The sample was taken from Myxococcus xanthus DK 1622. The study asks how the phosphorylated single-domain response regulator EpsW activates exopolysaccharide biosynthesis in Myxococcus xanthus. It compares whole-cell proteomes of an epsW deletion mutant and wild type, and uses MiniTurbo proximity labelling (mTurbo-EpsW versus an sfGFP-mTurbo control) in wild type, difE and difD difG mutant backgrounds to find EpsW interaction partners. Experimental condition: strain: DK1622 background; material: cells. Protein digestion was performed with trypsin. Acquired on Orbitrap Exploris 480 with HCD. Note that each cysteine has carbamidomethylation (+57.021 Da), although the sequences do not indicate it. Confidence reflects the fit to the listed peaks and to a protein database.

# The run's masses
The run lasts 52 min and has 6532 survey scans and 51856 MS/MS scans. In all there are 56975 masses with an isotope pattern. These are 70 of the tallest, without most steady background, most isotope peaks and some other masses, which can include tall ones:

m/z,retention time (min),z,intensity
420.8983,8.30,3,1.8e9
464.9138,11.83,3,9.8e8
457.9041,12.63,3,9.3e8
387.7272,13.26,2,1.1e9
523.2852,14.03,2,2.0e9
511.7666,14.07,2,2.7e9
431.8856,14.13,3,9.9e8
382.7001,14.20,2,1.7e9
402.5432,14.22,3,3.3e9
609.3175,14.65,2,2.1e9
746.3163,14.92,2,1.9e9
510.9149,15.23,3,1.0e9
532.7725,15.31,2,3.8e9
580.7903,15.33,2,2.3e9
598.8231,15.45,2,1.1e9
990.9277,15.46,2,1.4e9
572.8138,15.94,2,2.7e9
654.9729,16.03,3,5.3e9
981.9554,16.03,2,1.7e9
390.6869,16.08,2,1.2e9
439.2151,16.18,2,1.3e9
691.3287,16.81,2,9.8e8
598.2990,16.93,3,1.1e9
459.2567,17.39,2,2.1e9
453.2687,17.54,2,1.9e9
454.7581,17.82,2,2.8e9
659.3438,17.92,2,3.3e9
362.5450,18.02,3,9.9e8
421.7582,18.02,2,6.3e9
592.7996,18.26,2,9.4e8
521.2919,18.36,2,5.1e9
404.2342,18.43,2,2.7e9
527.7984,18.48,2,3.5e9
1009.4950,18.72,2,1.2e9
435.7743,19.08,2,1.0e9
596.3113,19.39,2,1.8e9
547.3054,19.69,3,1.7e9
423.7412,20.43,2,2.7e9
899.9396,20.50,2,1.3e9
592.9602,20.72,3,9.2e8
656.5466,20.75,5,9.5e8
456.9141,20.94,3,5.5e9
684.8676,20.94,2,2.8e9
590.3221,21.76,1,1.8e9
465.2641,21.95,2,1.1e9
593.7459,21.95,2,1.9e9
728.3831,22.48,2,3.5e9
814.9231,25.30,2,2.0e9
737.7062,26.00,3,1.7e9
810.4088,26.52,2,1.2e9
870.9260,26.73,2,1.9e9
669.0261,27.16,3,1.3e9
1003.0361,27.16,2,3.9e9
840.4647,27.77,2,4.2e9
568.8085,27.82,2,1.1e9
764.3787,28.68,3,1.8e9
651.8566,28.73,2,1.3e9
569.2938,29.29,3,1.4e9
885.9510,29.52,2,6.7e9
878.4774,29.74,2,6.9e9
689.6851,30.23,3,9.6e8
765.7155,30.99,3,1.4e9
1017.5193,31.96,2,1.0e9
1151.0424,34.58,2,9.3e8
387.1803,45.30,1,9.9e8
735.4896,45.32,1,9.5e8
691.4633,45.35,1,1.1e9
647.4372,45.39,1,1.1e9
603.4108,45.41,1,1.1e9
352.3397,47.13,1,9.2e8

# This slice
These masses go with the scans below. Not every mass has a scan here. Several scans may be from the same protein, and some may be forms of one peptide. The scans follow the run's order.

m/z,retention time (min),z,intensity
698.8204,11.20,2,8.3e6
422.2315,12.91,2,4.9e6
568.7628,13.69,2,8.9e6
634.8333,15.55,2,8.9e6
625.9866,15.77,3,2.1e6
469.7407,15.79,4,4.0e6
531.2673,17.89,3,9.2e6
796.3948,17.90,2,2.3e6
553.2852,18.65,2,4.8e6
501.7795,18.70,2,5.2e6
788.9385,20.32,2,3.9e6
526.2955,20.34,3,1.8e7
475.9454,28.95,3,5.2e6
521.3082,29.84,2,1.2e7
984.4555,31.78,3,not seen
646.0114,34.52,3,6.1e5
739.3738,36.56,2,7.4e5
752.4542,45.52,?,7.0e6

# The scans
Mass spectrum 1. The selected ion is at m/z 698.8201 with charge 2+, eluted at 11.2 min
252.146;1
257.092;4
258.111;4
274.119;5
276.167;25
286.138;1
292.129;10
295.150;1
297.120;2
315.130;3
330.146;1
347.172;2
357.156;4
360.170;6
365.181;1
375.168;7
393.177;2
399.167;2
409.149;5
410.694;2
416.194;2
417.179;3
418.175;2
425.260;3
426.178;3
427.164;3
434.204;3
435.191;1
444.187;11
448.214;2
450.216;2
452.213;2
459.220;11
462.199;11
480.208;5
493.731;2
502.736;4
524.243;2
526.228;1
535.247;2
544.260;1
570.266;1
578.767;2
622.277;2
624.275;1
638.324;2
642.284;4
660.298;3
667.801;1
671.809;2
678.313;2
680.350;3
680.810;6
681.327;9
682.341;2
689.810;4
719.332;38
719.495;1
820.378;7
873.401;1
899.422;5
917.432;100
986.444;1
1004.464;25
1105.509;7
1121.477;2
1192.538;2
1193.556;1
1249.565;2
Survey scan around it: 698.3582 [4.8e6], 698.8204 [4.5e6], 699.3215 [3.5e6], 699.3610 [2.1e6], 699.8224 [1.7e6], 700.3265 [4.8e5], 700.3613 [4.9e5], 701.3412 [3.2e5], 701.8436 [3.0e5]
Interpretation: FGSTSPTPSSGDTR, very strong, 99%
Assigned peaks: y9 (917.432), y7 (719.332), y10 (1004.464), y2 (276.167), b5-H2O (462.199), y9^2 (459.220), b3 (292.129), y8 (820.378), b4-H2O (375.168), y11 (1105.509), y7^2 (360.170), y9-H2O (899.422), b3-H2O (274.119), b5 (480.208), y10^2 (502.736), prec-H2O^2 (689.810), b7-H2O (660.298), b7 (678.313), y5 (535.247), b12 (1121.477), y10-H2O^2 (493.731), y12 (1192.538), y6 (622.277), y13 (1249.565), y9-H2O^2 (450.216), b4 (393.177), y8^2 (410.694), y4 (448.214), a5 (452.213), a4 (365.181), y10-H2O (986.444), internal-TSP (286.138)

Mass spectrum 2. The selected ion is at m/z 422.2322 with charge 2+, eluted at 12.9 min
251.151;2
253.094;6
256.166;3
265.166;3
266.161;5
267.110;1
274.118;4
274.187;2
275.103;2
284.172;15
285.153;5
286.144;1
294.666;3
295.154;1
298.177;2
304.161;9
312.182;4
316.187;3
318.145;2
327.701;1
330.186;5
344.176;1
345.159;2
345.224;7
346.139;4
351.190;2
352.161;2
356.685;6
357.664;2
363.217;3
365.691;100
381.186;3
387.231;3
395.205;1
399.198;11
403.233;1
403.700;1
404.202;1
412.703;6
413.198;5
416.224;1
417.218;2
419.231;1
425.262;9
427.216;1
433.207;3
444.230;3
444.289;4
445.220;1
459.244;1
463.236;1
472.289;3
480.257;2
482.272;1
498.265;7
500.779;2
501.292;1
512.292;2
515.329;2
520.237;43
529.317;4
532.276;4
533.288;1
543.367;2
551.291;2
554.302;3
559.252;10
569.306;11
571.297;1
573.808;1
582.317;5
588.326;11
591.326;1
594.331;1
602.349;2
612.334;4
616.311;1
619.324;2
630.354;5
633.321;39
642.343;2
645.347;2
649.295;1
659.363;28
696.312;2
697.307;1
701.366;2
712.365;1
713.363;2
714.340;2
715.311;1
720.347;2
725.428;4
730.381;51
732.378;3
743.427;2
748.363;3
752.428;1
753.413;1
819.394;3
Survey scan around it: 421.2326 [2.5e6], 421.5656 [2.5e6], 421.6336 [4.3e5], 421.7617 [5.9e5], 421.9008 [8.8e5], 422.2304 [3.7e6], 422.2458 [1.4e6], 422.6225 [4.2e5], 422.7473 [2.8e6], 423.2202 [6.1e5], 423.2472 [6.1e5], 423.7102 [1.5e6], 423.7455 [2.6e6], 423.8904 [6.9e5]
Interpretation: IPLSEER, strong, 95%
Assigned peaks: y6^2 (365.691), y6 (730.381), y4 (520.237), y5 (633.321), y2 (304.161), y6-H2O^2 (356.685), y3 (433.207), internal-PLS (298.177), y6-H2O (712.365)
Probably co-isolated: LAAYLHR/2 at m/z 422.25, with b3 (256.166), b4 (419.231), y3 (425.262), y4 (588.326), y5 (659.363)

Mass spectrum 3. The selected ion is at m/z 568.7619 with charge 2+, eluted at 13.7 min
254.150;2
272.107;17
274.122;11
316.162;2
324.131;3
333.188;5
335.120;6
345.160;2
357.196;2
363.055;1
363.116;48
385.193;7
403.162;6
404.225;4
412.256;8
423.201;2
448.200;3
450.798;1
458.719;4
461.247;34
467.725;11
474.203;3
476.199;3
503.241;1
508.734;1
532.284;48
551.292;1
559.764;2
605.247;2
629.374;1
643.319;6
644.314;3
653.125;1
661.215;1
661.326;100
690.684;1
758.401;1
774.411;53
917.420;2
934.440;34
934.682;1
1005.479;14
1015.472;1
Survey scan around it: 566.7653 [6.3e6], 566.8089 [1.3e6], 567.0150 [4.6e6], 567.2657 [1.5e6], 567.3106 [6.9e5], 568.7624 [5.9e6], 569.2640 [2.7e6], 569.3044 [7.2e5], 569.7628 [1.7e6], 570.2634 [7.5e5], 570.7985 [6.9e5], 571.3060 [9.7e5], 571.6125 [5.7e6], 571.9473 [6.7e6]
Interpretation: MACIEAGATGR, very strong, 99%
Assigned peaks: y7 (661.326), y8 (774.411), y6 (532.284), b3 (363.116), y9 (934.440), y5 (461.247), y10 (1005.479), internal-CI (274.122), y9^2 (467.725), a3 (335.120), internal-CIE (403.162), y7-H2O (643.319), y3 (333.188), y4 (404.225), y9-H2O^2 (458.719), internal-ACIE (474.203), b4 (476.199), internal-ACI (345.160), y9-NH3 (917.420), b5 (605.247), y3-NH3 (316.162), y10^2 (503.241)

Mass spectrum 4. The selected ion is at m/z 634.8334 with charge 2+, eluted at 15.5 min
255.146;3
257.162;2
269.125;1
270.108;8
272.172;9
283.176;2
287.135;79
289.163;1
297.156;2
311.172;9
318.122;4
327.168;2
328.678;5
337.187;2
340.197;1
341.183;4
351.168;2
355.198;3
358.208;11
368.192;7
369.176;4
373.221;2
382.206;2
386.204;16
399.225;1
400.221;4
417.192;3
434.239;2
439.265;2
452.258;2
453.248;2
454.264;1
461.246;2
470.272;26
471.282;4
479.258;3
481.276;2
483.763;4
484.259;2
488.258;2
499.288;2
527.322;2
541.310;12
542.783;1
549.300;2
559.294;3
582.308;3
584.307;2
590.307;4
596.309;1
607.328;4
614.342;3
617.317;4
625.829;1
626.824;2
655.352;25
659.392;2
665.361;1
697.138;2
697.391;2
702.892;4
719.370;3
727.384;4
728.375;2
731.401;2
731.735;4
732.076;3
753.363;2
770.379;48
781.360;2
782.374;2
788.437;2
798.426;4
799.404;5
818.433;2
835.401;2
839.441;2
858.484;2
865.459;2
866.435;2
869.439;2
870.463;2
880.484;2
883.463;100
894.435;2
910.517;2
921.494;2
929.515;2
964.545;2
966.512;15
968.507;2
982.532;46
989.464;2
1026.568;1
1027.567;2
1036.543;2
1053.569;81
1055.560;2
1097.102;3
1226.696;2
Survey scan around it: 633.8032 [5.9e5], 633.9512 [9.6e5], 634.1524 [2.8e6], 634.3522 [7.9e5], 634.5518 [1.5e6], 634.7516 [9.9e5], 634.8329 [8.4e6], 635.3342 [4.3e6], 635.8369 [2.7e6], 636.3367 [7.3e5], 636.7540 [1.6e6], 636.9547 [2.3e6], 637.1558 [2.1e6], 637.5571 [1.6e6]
Interpretation: SQAVLDNAPTPR, very strong, 99%
Assigned peaks: y8 (883.463), y10 (1053.569), b3 (287.135), y7 (770.379), y9 (982.532), y4 (470.272), y6 (655.352), b4 (386.204), y5 (541.310), a4 (358.208), y2 (272.172), b3-NH3 (270.108), b4-H2O (368.192), b4-NH3 (369.176), y2-NH3 (255.146), y11-H2O^2 (582.308), b8-NH3 (782.374), y4-NH3 (453.248), y4-H2O (452.258), y8-NH3 (866.435), b5-H2O (481.276), b5 (499.288), y10-NH3 (1036.543), y3 (373.221), y8-H2O (865.459), b3-H2O (269.125), internal-AVLD (399.225), prec-H2O^2 (625.829), b6-H2O (596.309)
Probably co-isolated: AAPAAPAAQPKPPAPAPEKPAAAKPAAAPAQAGGR/5 at m/z 633.95, with y3 (289.163), b4 (311.172), b5 (382.206), b6 (479.258), y5 (488.258), y6 (559.294), y8 (727.384), y9 (798.426), y11 (966.512)

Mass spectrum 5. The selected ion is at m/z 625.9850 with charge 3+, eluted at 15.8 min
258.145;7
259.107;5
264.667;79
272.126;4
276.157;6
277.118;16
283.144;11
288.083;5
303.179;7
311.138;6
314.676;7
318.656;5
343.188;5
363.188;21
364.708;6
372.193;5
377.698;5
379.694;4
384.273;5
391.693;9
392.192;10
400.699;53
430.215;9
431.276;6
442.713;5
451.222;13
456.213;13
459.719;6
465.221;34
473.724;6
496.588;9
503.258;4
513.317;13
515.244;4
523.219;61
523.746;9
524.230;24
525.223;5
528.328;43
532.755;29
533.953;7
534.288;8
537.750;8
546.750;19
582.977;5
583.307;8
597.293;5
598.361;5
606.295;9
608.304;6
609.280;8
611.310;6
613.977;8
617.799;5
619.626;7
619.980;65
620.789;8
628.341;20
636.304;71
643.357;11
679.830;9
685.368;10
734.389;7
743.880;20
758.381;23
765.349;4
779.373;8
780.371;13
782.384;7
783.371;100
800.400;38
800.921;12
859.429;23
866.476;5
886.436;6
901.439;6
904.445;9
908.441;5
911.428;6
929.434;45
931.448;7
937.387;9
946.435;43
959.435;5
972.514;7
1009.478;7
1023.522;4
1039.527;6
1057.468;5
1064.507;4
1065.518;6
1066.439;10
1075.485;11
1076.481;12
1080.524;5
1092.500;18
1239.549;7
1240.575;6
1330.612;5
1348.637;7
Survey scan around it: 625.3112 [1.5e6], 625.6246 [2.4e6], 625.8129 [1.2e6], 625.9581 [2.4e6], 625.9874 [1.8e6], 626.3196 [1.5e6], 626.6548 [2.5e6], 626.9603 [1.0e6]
Interpretation: EFLKEEQLTDDPKQR, very strong, 99%
Assigned peaks: y4^2 (264.667), prec-H2O^3 (619.980), y4 (528.328), y6 (758.381), y7 (859.429), y12^2 (743.880), b2 (277.118), internal-DDPK (456.213), y5 (643.357), b7 (904.445), y11^2 (679.830), y7^2 (430.215), y14^3 13C (583.307), y13^3 13C (534.288), y8 (972.514), y2 (303.179), y13^3 (533.953), b11 (1348.637), b7-H2O (886.436), b10-H2O^2 (608.304), y3 (431.276), b2-H2O (259.107), y14^3 (582.977), b11-H2O (1330.612), b3-H2O (372.193), internal-KEEQ (515.244), y6^2 (379.694)

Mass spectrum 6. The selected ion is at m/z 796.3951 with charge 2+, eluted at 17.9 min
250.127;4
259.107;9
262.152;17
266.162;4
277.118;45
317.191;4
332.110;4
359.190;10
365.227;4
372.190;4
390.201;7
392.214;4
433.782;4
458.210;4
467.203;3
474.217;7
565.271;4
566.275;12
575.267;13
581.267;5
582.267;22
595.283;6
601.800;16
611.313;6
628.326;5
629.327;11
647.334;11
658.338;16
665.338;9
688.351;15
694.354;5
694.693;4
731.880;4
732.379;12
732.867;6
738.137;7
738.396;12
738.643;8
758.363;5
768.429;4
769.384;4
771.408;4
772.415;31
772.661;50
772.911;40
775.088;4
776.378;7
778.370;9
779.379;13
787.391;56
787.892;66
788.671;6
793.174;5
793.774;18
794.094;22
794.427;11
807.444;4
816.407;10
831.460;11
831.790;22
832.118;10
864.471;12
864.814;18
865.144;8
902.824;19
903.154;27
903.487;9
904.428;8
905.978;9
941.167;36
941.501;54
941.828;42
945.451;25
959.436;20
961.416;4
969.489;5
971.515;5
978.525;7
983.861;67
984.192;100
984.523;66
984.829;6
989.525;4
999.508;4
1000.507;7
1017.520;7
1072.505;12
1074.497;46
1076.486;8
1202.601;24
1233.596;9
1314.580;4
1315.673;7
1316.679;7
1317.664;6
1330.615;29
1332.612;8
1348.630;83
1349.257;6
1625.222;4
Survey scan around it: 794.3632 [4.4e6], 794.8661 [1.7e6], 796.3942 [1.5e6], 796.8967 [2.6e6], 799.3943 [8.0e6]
Against scan 5, the neutral mass is about 284.16 Da lighter. Shared peaks include that scan's b2, b7 and b11. Moved by the same mass, divided by the ion's charge: scan 5's y5 to 359.190 (y3 here), y6 to 474.217 (y4 here), y7 to 575.267 (y5 here), y8 to 688.351 (y6 here), y12^2 to 601.800 (y10^2 here).
Interpretation: EFLKEEQLTDDPK, very strong, 99%
Assigned peaks: b11 (1348.630), prec-NH3^2 (787.892), prec-H2O^2 (787.391), y9 (1074.497), b2 (277.118), b11-H2O (1330.615), y8 (945.451), y10 (1202.601), y11^2 (658.338), y10^2 (601.800), y6 (688.351), y5 (575.267), b5 (647.334), b5-H2O (629.327), y3 (359.190), y7 (816.407), b2-H2O (259.107), b10 (1233.596), b7 (904.428), b6 (776.378), y11 13C (1316.679), b3 (390.201), y4 (474.217), y11 (1315.673), b8 (1017.520), b8-NH3 (1000.507), b6-H2O (758.363), b3-H2O (372.190), y12^2 (731.880), b8-H2O (999.508), a8 (989.525), internal-TDD (332.110)

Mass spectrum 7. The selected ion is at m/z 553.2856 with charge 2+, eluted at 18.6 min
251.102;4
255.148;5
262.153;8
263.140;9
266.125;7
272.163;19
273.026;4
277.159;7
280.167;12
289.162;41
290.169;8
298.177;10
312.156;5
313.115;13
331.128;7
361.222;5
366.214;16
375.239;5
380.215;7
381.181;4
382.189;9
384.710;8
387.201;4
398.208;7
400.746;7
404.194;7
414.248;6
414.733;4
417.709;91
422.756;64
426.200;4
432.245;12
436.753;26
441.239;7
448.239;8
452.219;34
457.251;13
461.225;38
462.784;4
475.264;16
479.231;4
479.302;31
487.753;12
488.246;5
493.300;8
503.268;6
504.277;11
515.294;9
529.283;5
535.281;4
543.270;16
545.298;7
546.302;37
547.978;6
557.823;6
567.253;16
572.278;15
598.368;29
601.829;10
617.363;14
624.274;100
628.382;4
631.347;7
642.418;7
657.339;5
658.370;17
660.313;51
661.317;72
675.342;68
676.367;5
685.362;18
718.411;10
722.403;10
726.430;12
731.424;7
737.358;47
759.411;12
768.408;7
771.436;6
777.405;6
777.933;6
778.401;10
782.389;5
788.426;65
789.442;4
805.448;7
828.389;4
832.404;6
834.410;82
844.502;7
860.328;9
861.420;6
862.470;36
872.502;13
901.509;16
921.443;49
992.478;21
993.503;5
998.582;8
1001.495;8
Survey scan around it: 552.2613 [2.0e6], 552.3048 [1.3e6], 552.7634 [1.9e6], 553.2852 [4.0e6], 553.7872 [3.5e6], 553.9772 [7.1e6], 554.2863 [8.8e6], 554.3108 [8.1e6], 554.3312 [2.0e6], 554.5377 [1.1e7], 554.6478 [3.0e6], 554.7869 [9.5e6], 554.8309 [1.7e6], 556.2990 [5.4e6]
Interpretation: LASPLGYDNR, very strong, 99%
Assigned peaks: y5 (624.274), y7^2 (417.709), y7 (834.410), y8 (921.443), y6 (737.358), y2 (289.162), y8^2 (461.225), y8-H2O^2 (452.219), y9 (992.478), b3 (272.163), y4 (567.253), internal-SPL-H2O (280.167), internal-SPL (298.177), y3 (404.194)
Probably co-isolated: TERKPFLLEANVSR/3 at m/z 553.98, with y2 (262.153), y3 (361.222), b3 (387.201), y4 (475.264), b4 (515.294), y5 (546.302), y6 (675.342), b6 (759.411), y7 (788.426), b7 (872.502), y8 (901.509)

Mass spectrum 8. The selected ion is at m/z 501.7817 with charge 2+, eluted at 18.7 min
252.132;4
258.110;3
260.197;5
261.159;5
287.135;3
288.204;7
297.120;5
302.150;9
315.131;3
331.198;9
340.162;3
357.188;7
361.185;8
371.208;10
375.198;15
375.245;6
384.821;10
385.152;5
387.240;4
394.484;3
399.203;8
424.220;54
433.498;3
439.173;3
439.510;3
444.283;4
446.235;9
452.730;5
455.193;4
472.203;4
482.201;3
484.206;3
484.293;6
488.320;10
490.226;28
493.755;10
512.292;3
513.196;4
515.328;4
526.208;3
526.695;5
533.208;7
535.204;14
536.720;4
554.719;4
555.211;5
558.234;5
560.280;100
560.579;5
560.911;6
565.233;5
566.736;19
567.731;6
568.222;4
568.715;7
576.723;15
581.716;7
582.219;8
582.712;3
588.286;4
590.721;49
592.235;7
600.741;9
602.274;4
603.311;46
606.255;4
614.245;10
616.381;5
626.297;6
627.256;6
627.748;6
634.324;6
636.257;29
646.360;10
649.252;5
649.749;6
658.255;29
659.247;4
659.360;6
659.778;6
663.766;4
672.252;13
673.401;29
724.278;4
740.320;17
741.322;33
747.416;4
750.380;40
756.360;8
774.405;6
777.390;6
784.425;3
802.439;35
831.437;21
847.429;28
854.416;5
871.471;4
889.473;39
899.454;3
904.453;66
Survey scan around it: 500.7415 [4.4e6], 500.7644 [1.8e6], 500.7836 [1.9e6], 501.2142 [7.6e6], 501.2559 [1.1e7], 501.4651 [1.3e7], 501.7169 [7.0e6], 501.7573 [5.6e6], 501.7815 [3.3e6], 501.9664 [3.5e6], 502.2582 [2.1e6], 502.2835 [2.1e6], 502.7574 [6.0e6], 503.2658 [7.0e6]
Interpretation: LSEGQLSLR, weak, 45%; alternatively ISEGQLSLR, weak, 45%
Leucine and isoleucine cannot be told apart here.
Assigned peaks for the first candidate: y8 (889.473), y7 (802.439), y6 (673.401), y4 (488.320), y2 (288.204), y5 (616.381), y8-H2O (871.471), y7-H2O (784.425)
Probably co-isolated: PGPFIEDAR/2 at m/z 501.26, with y3 (361.185), b4 (399.203), y4 (490.226), b5 (512.292), y5 (603.311), y6 (750.380), b7 (756.360), y7 (847.429), y8 (904.453)

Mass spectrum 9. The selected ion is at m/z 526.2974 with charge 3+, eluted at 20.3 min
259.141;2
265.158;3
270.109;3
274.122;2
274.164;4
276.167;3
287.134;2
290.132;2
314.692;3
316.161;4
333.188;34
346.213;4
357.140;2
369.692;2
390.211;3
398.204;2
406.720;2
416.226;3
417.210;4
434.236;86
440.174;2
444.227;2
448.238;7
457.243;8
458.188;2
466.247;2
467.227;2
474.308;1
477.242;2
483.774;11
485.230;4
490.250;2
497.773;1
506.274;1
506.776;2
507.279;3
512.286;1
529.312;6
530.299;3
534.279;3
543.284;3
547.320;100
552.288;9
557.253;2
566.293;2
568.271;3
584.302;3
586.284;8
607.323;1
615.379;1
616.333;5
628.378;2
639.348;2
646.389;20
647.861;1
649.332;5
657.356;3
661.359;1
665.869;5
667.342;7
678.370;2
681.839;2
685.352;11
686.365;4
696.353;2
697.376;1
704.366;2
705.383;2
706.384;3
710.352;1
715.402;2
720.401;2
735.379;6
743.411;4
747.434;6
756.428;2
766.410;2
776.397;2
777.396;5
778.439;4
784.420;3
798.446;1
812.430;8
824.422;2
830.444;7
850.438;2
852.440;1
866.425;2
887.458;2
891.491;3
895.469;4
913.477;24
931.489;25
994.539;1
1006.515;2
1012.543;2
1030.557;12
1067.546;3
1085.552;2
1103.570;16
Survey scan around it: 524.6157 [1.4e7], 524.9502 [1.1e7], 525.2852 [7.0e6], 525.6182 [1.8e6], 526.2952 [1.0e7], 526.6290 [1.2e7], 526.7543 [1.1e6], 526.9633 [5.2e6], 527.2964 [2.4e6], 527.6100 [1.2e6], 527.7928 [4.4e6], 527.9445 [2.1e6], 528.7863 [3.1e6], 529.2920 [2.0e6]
Interpretation: FVVKPDGSTVLTGTR, strong, 90%
Assigned peaks: y5 (547.320), y4 (434.236), y3 (333.188), b9 (931.489), b9-H2O (913.477), y6 (646.389), y11 (1103.570), b10 (1030.557), y11^2 (552.288), b9-H2O^2 (457.243), b8-H2O (812.430), b8 (830.444), y7 (747.434), y5-H2O (529.312), y12^2 (616.333), y13^2 (665.869), b7 (743.411), b3 (346.213), y5^2 (274.164), y4-NH3 (417.210), y3-NH3 (316.161), y5-H2O^2 (265.158), y5-NH3 (530.299), y6-H2O^2 (314.692), y9 (891.491), b10-H2O^2 13C (507.279), y4-H2O (416.226), y13-NH3^2 (657.356), internal-PDG (270.109), y2 (276.167), y11-H2O^2 (543.284), y2-NH3 (259.141), b10-H2O (1012.543), y11-H2O (1085.552), b10-H2O^2 (506.776), y6-H2O (628.378), internal-PDGSTV (557.253), internal-PDGS (357.140), b9^2 (466.247), y10 (1006.515), b8-H2O^2 (406.720), internal-KPDG (398.204), y14^2 (715.402), internal-PDGST (458.188), b4 (474.308)

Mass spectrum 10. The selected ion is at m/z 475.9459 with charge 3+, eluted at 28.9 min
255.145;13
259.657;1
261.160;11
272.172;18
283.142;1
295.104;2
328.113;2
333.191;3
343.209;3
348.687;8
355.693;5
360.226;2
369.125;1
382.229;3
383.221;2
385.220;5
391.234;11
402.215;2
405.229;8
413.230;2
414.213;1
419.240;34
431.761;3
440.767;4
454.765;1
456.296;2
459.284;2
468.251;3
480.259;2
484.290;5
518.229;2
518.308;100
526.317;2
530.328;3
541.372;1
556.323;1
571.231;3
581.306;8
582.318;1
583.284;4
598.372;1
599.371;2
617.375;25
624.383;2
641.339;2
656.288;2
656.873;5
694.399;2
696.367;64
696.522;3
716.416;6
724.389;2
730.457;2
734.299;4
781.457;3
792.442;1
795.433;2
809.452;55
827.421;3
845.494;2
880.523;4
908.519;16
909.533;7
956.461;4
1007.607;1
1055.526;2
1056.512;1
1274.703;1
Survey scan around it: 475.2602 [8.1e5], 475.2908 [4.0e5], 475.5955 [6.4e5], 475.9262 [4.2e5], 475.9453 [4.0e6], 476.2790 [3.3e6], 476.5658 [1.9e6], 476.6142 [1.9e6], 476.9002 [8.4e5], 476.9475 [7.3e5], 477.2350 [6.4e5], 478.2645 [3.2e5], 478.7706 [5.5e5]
Interpretation: LDRVPDLVVFPR, very strong, 99%
Assigned peaks: y4 (518.308), b6 (696.367), b7 (809.452), y3 (419.240), y5 (617.375), y2 (272.172), b8 (908.519), y2-NH3 (255.145), b6^2 (348.687), b7^2 (405.229), y11^2 (656.873), b3 (385.220), b4 (484.290), a8 (880.523), a7 (781.457), y3-NH3 (402.215), y6 (730.457), y7 (845.494), a4 (456.296), y4^2 (259.657), b8^2 (454.765)

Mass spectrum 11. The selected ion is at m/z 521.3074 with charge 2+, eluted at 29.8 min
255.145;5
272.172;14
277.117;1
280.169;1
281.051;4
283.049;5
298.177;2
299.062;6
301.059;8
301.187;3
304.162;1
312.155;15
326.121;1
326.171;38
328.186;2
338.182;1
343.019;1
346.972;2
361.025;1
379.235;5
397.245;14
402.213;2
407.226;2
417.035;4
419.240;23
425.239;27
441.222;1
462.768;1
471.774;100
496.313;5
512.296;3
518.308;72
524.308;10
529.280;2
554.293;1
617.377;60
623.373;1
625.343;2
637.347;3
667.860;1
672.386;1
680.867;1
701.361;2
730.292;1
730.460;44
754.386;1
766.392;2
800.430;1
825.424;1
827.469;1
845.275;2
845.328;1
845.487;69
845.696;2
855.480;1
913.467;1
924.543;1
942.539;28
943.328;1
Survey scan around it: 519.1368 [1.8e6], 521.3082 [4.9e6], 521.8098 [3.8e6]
Relative to scan 10, the neutral mass is about 384.22 Da lighter. The peaks in common include scan 10's y2, y3, y4, y5, y6 and y7. Shifted by that mass: scan 10's b6 to 312.155 (b3 here), b7 to 425.239 (b4 here), b8 to 524.308 (b5 here).
Interpretation: VPDLVVFPR, very strong, 99%
Assigned peaks: y8^2 (471.774), y4 (518.308), y7 (845.487), y5 (617.377), y6 (730.460), internal-PDL (326.171), y8 (942.539), b4 (425.239), y3 (419.240), b3 (312.155), y2 (272.172), a4 (397.245), b5 (524.308), y2-NH3 (255.145), a5 (496.313), b4-H2O (407.226), y3-NH3 (402.213), internal-DLV (328.186), y8-H2O^2 (462.768), b6 (623.373)

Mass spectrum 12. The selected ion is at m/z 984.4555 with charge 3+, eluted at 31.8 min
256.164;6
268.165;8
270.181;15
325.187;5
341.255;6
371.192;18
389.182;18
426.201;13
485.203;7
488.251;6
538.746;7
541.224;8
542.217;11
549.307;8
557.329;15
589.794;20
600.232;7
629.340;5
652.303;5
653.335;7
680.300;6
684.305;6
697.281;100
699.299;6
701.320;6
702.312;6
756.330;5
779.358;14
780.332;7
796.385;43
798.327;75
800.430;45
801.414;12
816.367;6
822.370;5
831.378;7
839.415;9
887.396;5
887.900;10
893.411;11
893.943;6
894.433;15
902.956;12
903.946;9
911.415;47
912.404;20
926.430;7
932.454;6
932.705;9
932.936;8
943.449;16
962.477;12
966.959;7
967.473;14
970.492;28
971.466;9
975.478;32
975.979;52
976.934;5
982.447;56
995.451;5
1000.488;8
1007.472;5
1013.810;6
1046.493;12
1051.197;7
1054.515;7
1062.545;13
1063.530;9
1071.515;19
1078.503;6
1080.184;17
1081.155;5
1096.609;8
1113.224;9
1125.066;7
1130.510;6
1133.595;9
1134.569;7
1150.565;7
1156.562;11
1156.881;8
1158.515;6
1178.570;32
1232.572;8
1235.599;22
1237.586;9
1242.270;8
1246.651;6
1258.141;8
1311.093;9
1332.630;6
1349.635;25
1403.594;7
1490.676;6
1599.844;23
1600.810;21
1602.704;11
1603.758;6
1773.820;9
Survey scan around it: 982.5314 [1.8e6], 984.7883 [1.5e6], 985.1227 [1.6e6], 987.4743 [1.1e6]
Interpretation: AAIDPDNVFGASNCGINGPVALTPDEEAH, very strong, 99%
Assigned peaks: y6 (697.281), y7 (798.327), y9 (982.447), y8 (911.415), b8 (796.385), y11 (1178.570), y13 (1349.635), y12 (1235.599), y11^2 (589.794), b11 (1071.515), b4 (371.192), b9 (943.449), b8-NH3 (779.358), internal-PDNV (426.201), b16 (1602.704), y8-H2O (893.411), b18 (1773.820), internal-PVA (268.165), b10 (1000.488), b9-NH3 (926.430), y4 (485.203), y5 (600.232), y16-H2O^2 (831.378), y13-NH3 (1332.630), b3 (256.164), y21^2 (1078.503), b7-NH3 (680.300), internal-GPVA (325.187)

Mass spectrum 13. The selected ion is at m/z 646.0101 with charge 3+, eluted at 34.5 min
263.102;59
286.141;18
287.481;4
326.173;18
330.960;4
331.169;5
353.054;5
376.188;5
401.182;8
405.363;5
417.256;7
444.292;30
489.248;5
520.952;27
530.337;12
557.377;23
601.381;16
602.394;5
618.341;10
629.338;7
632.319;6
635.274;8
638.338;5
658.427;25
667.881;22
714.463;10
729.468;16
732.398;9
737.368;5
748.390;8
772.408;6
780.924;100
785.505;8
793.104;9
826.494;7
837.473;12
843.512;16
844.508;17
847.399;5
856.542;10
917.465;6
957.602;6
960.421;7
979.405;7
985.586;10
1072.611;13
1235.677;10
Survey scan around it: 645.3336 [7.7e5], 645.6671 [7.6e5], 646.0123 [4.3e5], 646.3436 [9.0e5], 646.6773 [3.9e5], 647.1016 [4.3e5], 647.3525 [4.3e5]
Interpretation: DFLPEVYSEAALALNRK, very strong, 99%
Assigned peaks: y14^2 (780.924), b2 (263.102), y14^3 (520.952), y12^2 (667.881), internal-PEV (326.173), y5 (601.381), y10 (1072.611), y15^2 (837.473), y4 (530.337), y9 (985.586), y11^2 (618.341), y6 (714.463), y11 (1235.677), y8 (856.542), y13^2 (732.398), y7 (785.505), y3 (417.256), y14-NH3^2 (772.408), b3 (376.188)
Probably co-isolated: VDAYGEVDELNATLGLVR/3 at m/z 645.33, with b3 (286.141), y4 (444.292), y5 (557.377), y6 (658.427), y7 (729.468), y8 (843.512)

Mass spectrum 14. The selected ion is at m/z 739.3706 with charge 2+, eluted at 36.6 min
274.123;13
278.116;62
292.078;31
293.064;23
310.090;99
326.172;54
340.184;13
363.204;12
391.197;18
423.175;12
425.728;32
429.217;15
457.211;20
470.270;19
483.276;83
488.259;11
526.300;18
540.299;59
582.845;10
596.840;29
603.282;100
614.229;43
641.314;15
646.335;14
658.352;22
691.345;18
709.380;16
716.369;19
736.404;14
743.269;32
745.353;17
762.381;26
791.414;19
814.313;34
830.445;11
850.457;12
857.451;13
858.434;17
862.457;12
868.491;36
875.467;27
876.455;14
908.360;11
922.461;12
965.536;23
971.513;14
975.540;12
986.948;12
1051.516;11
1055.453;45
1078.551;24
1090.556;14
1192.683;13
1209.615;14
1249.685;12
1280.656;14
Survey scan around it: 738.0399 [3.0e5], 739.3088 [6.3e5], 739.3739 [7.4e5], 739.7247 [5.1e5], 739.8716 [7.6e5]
Interpretation: YNISNVALPDLMQ, moderate, 80%; alternatively none of these, very weak, 20%
Assigned peaks: y5 (603.282), b2 (278.116), internal-LPD (326.172), b8 (875.467), b7 (762.381), internal-PDLM (457.211), y6 (716.369), b6 (691.345), b3 (391.197), b8-NH3 (858.434), b7-NH3 (745.353), b8-H2O (857.451), a3 (363.204)

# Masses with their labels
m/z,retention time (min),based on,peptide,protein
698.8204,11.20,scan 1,FGSTSPTPSSGDTR,"Oxidase, FAD binding (Q1DBP5)"
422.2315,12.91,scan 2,IPLSEER,"Oxidase, FAD binding (Q1DBP5)"
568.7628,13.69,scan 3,MACIEAGATGR,"Oxidase, FAD binding (Q1DBP5)"
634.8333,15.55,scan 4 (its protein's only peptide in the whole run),SQAVLDNAPTPR,Energy transducer TonB (A0AAE6G5K7) (rests on one peptide)
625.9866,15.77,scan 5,EFLKEEQLTDDPKQR,"Oxidase, FAD binding (Q1DBP5)"
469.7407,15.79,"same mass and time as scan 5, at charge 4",EFLKEEQLTDDPKQR,"Oxidase, FAD binding (Q1DBP5)"
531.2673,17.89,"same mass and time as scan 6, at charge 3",EFLKEEQLTDDPK,"Oxidase, FAD binding (Q1DBP5)"
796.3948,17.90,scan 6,EFLKEEQLTDDPK,"Oxidase, FAD binding (Q1DBP5)"
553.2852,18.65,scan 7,LASPLGYDNR,"Oxidase, FAD binding (Q1DBP5)"
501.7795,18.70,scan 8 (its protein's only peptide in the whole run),LSEGQLSLR (I or L uncertain),Uncharacterized protein (Q1D989) (rests on one peptide)
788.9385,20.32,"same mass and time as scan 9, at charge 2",FVVKPDGSTVLTGTR,"Oxidase, FAD binding (Q1DBP5)"
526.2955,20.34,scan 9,FVVKPDGSTVLTGTR,"Oxidase, FAD binding (Q1DBP5)"
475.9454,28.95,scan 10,LDRVPDLVVFPR,"Oxidase, FAD binding (Q1DBP5)"
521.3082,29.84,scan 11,VPDLVVFPR,"Oxidase, FAD binding (Q1DBP5)"
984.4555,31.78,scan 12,AAIDPDNVFGASNCGINGPVALTPDEEAH,"Oxidase, FAD binding (Q1DBP5)"
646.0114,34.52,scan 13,DFLPEVYSEAALALNRK,"Oxidase, FAD binding (Q1DBP5)"
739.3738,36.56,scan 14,YNISNVALPDLMQ (uncertain),"Oxidase, FAD binding (Q1DBP5), if the peptide is right"
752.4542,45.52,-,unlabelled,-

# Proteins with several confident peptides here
- Scans 1, 2, 3, 5, 6, 7, 9, 10, 11, 12 and 13: 11 peptides of Oxidase, FAD binding (MXAN_1676, Q1DBP5). These scans cover residues 23-36, 61-75, 94-103, 127-141, 161-172, 206-212, 234-244, 584-600 and 603-631 of its 631 residues. Scan 14 may belong here too.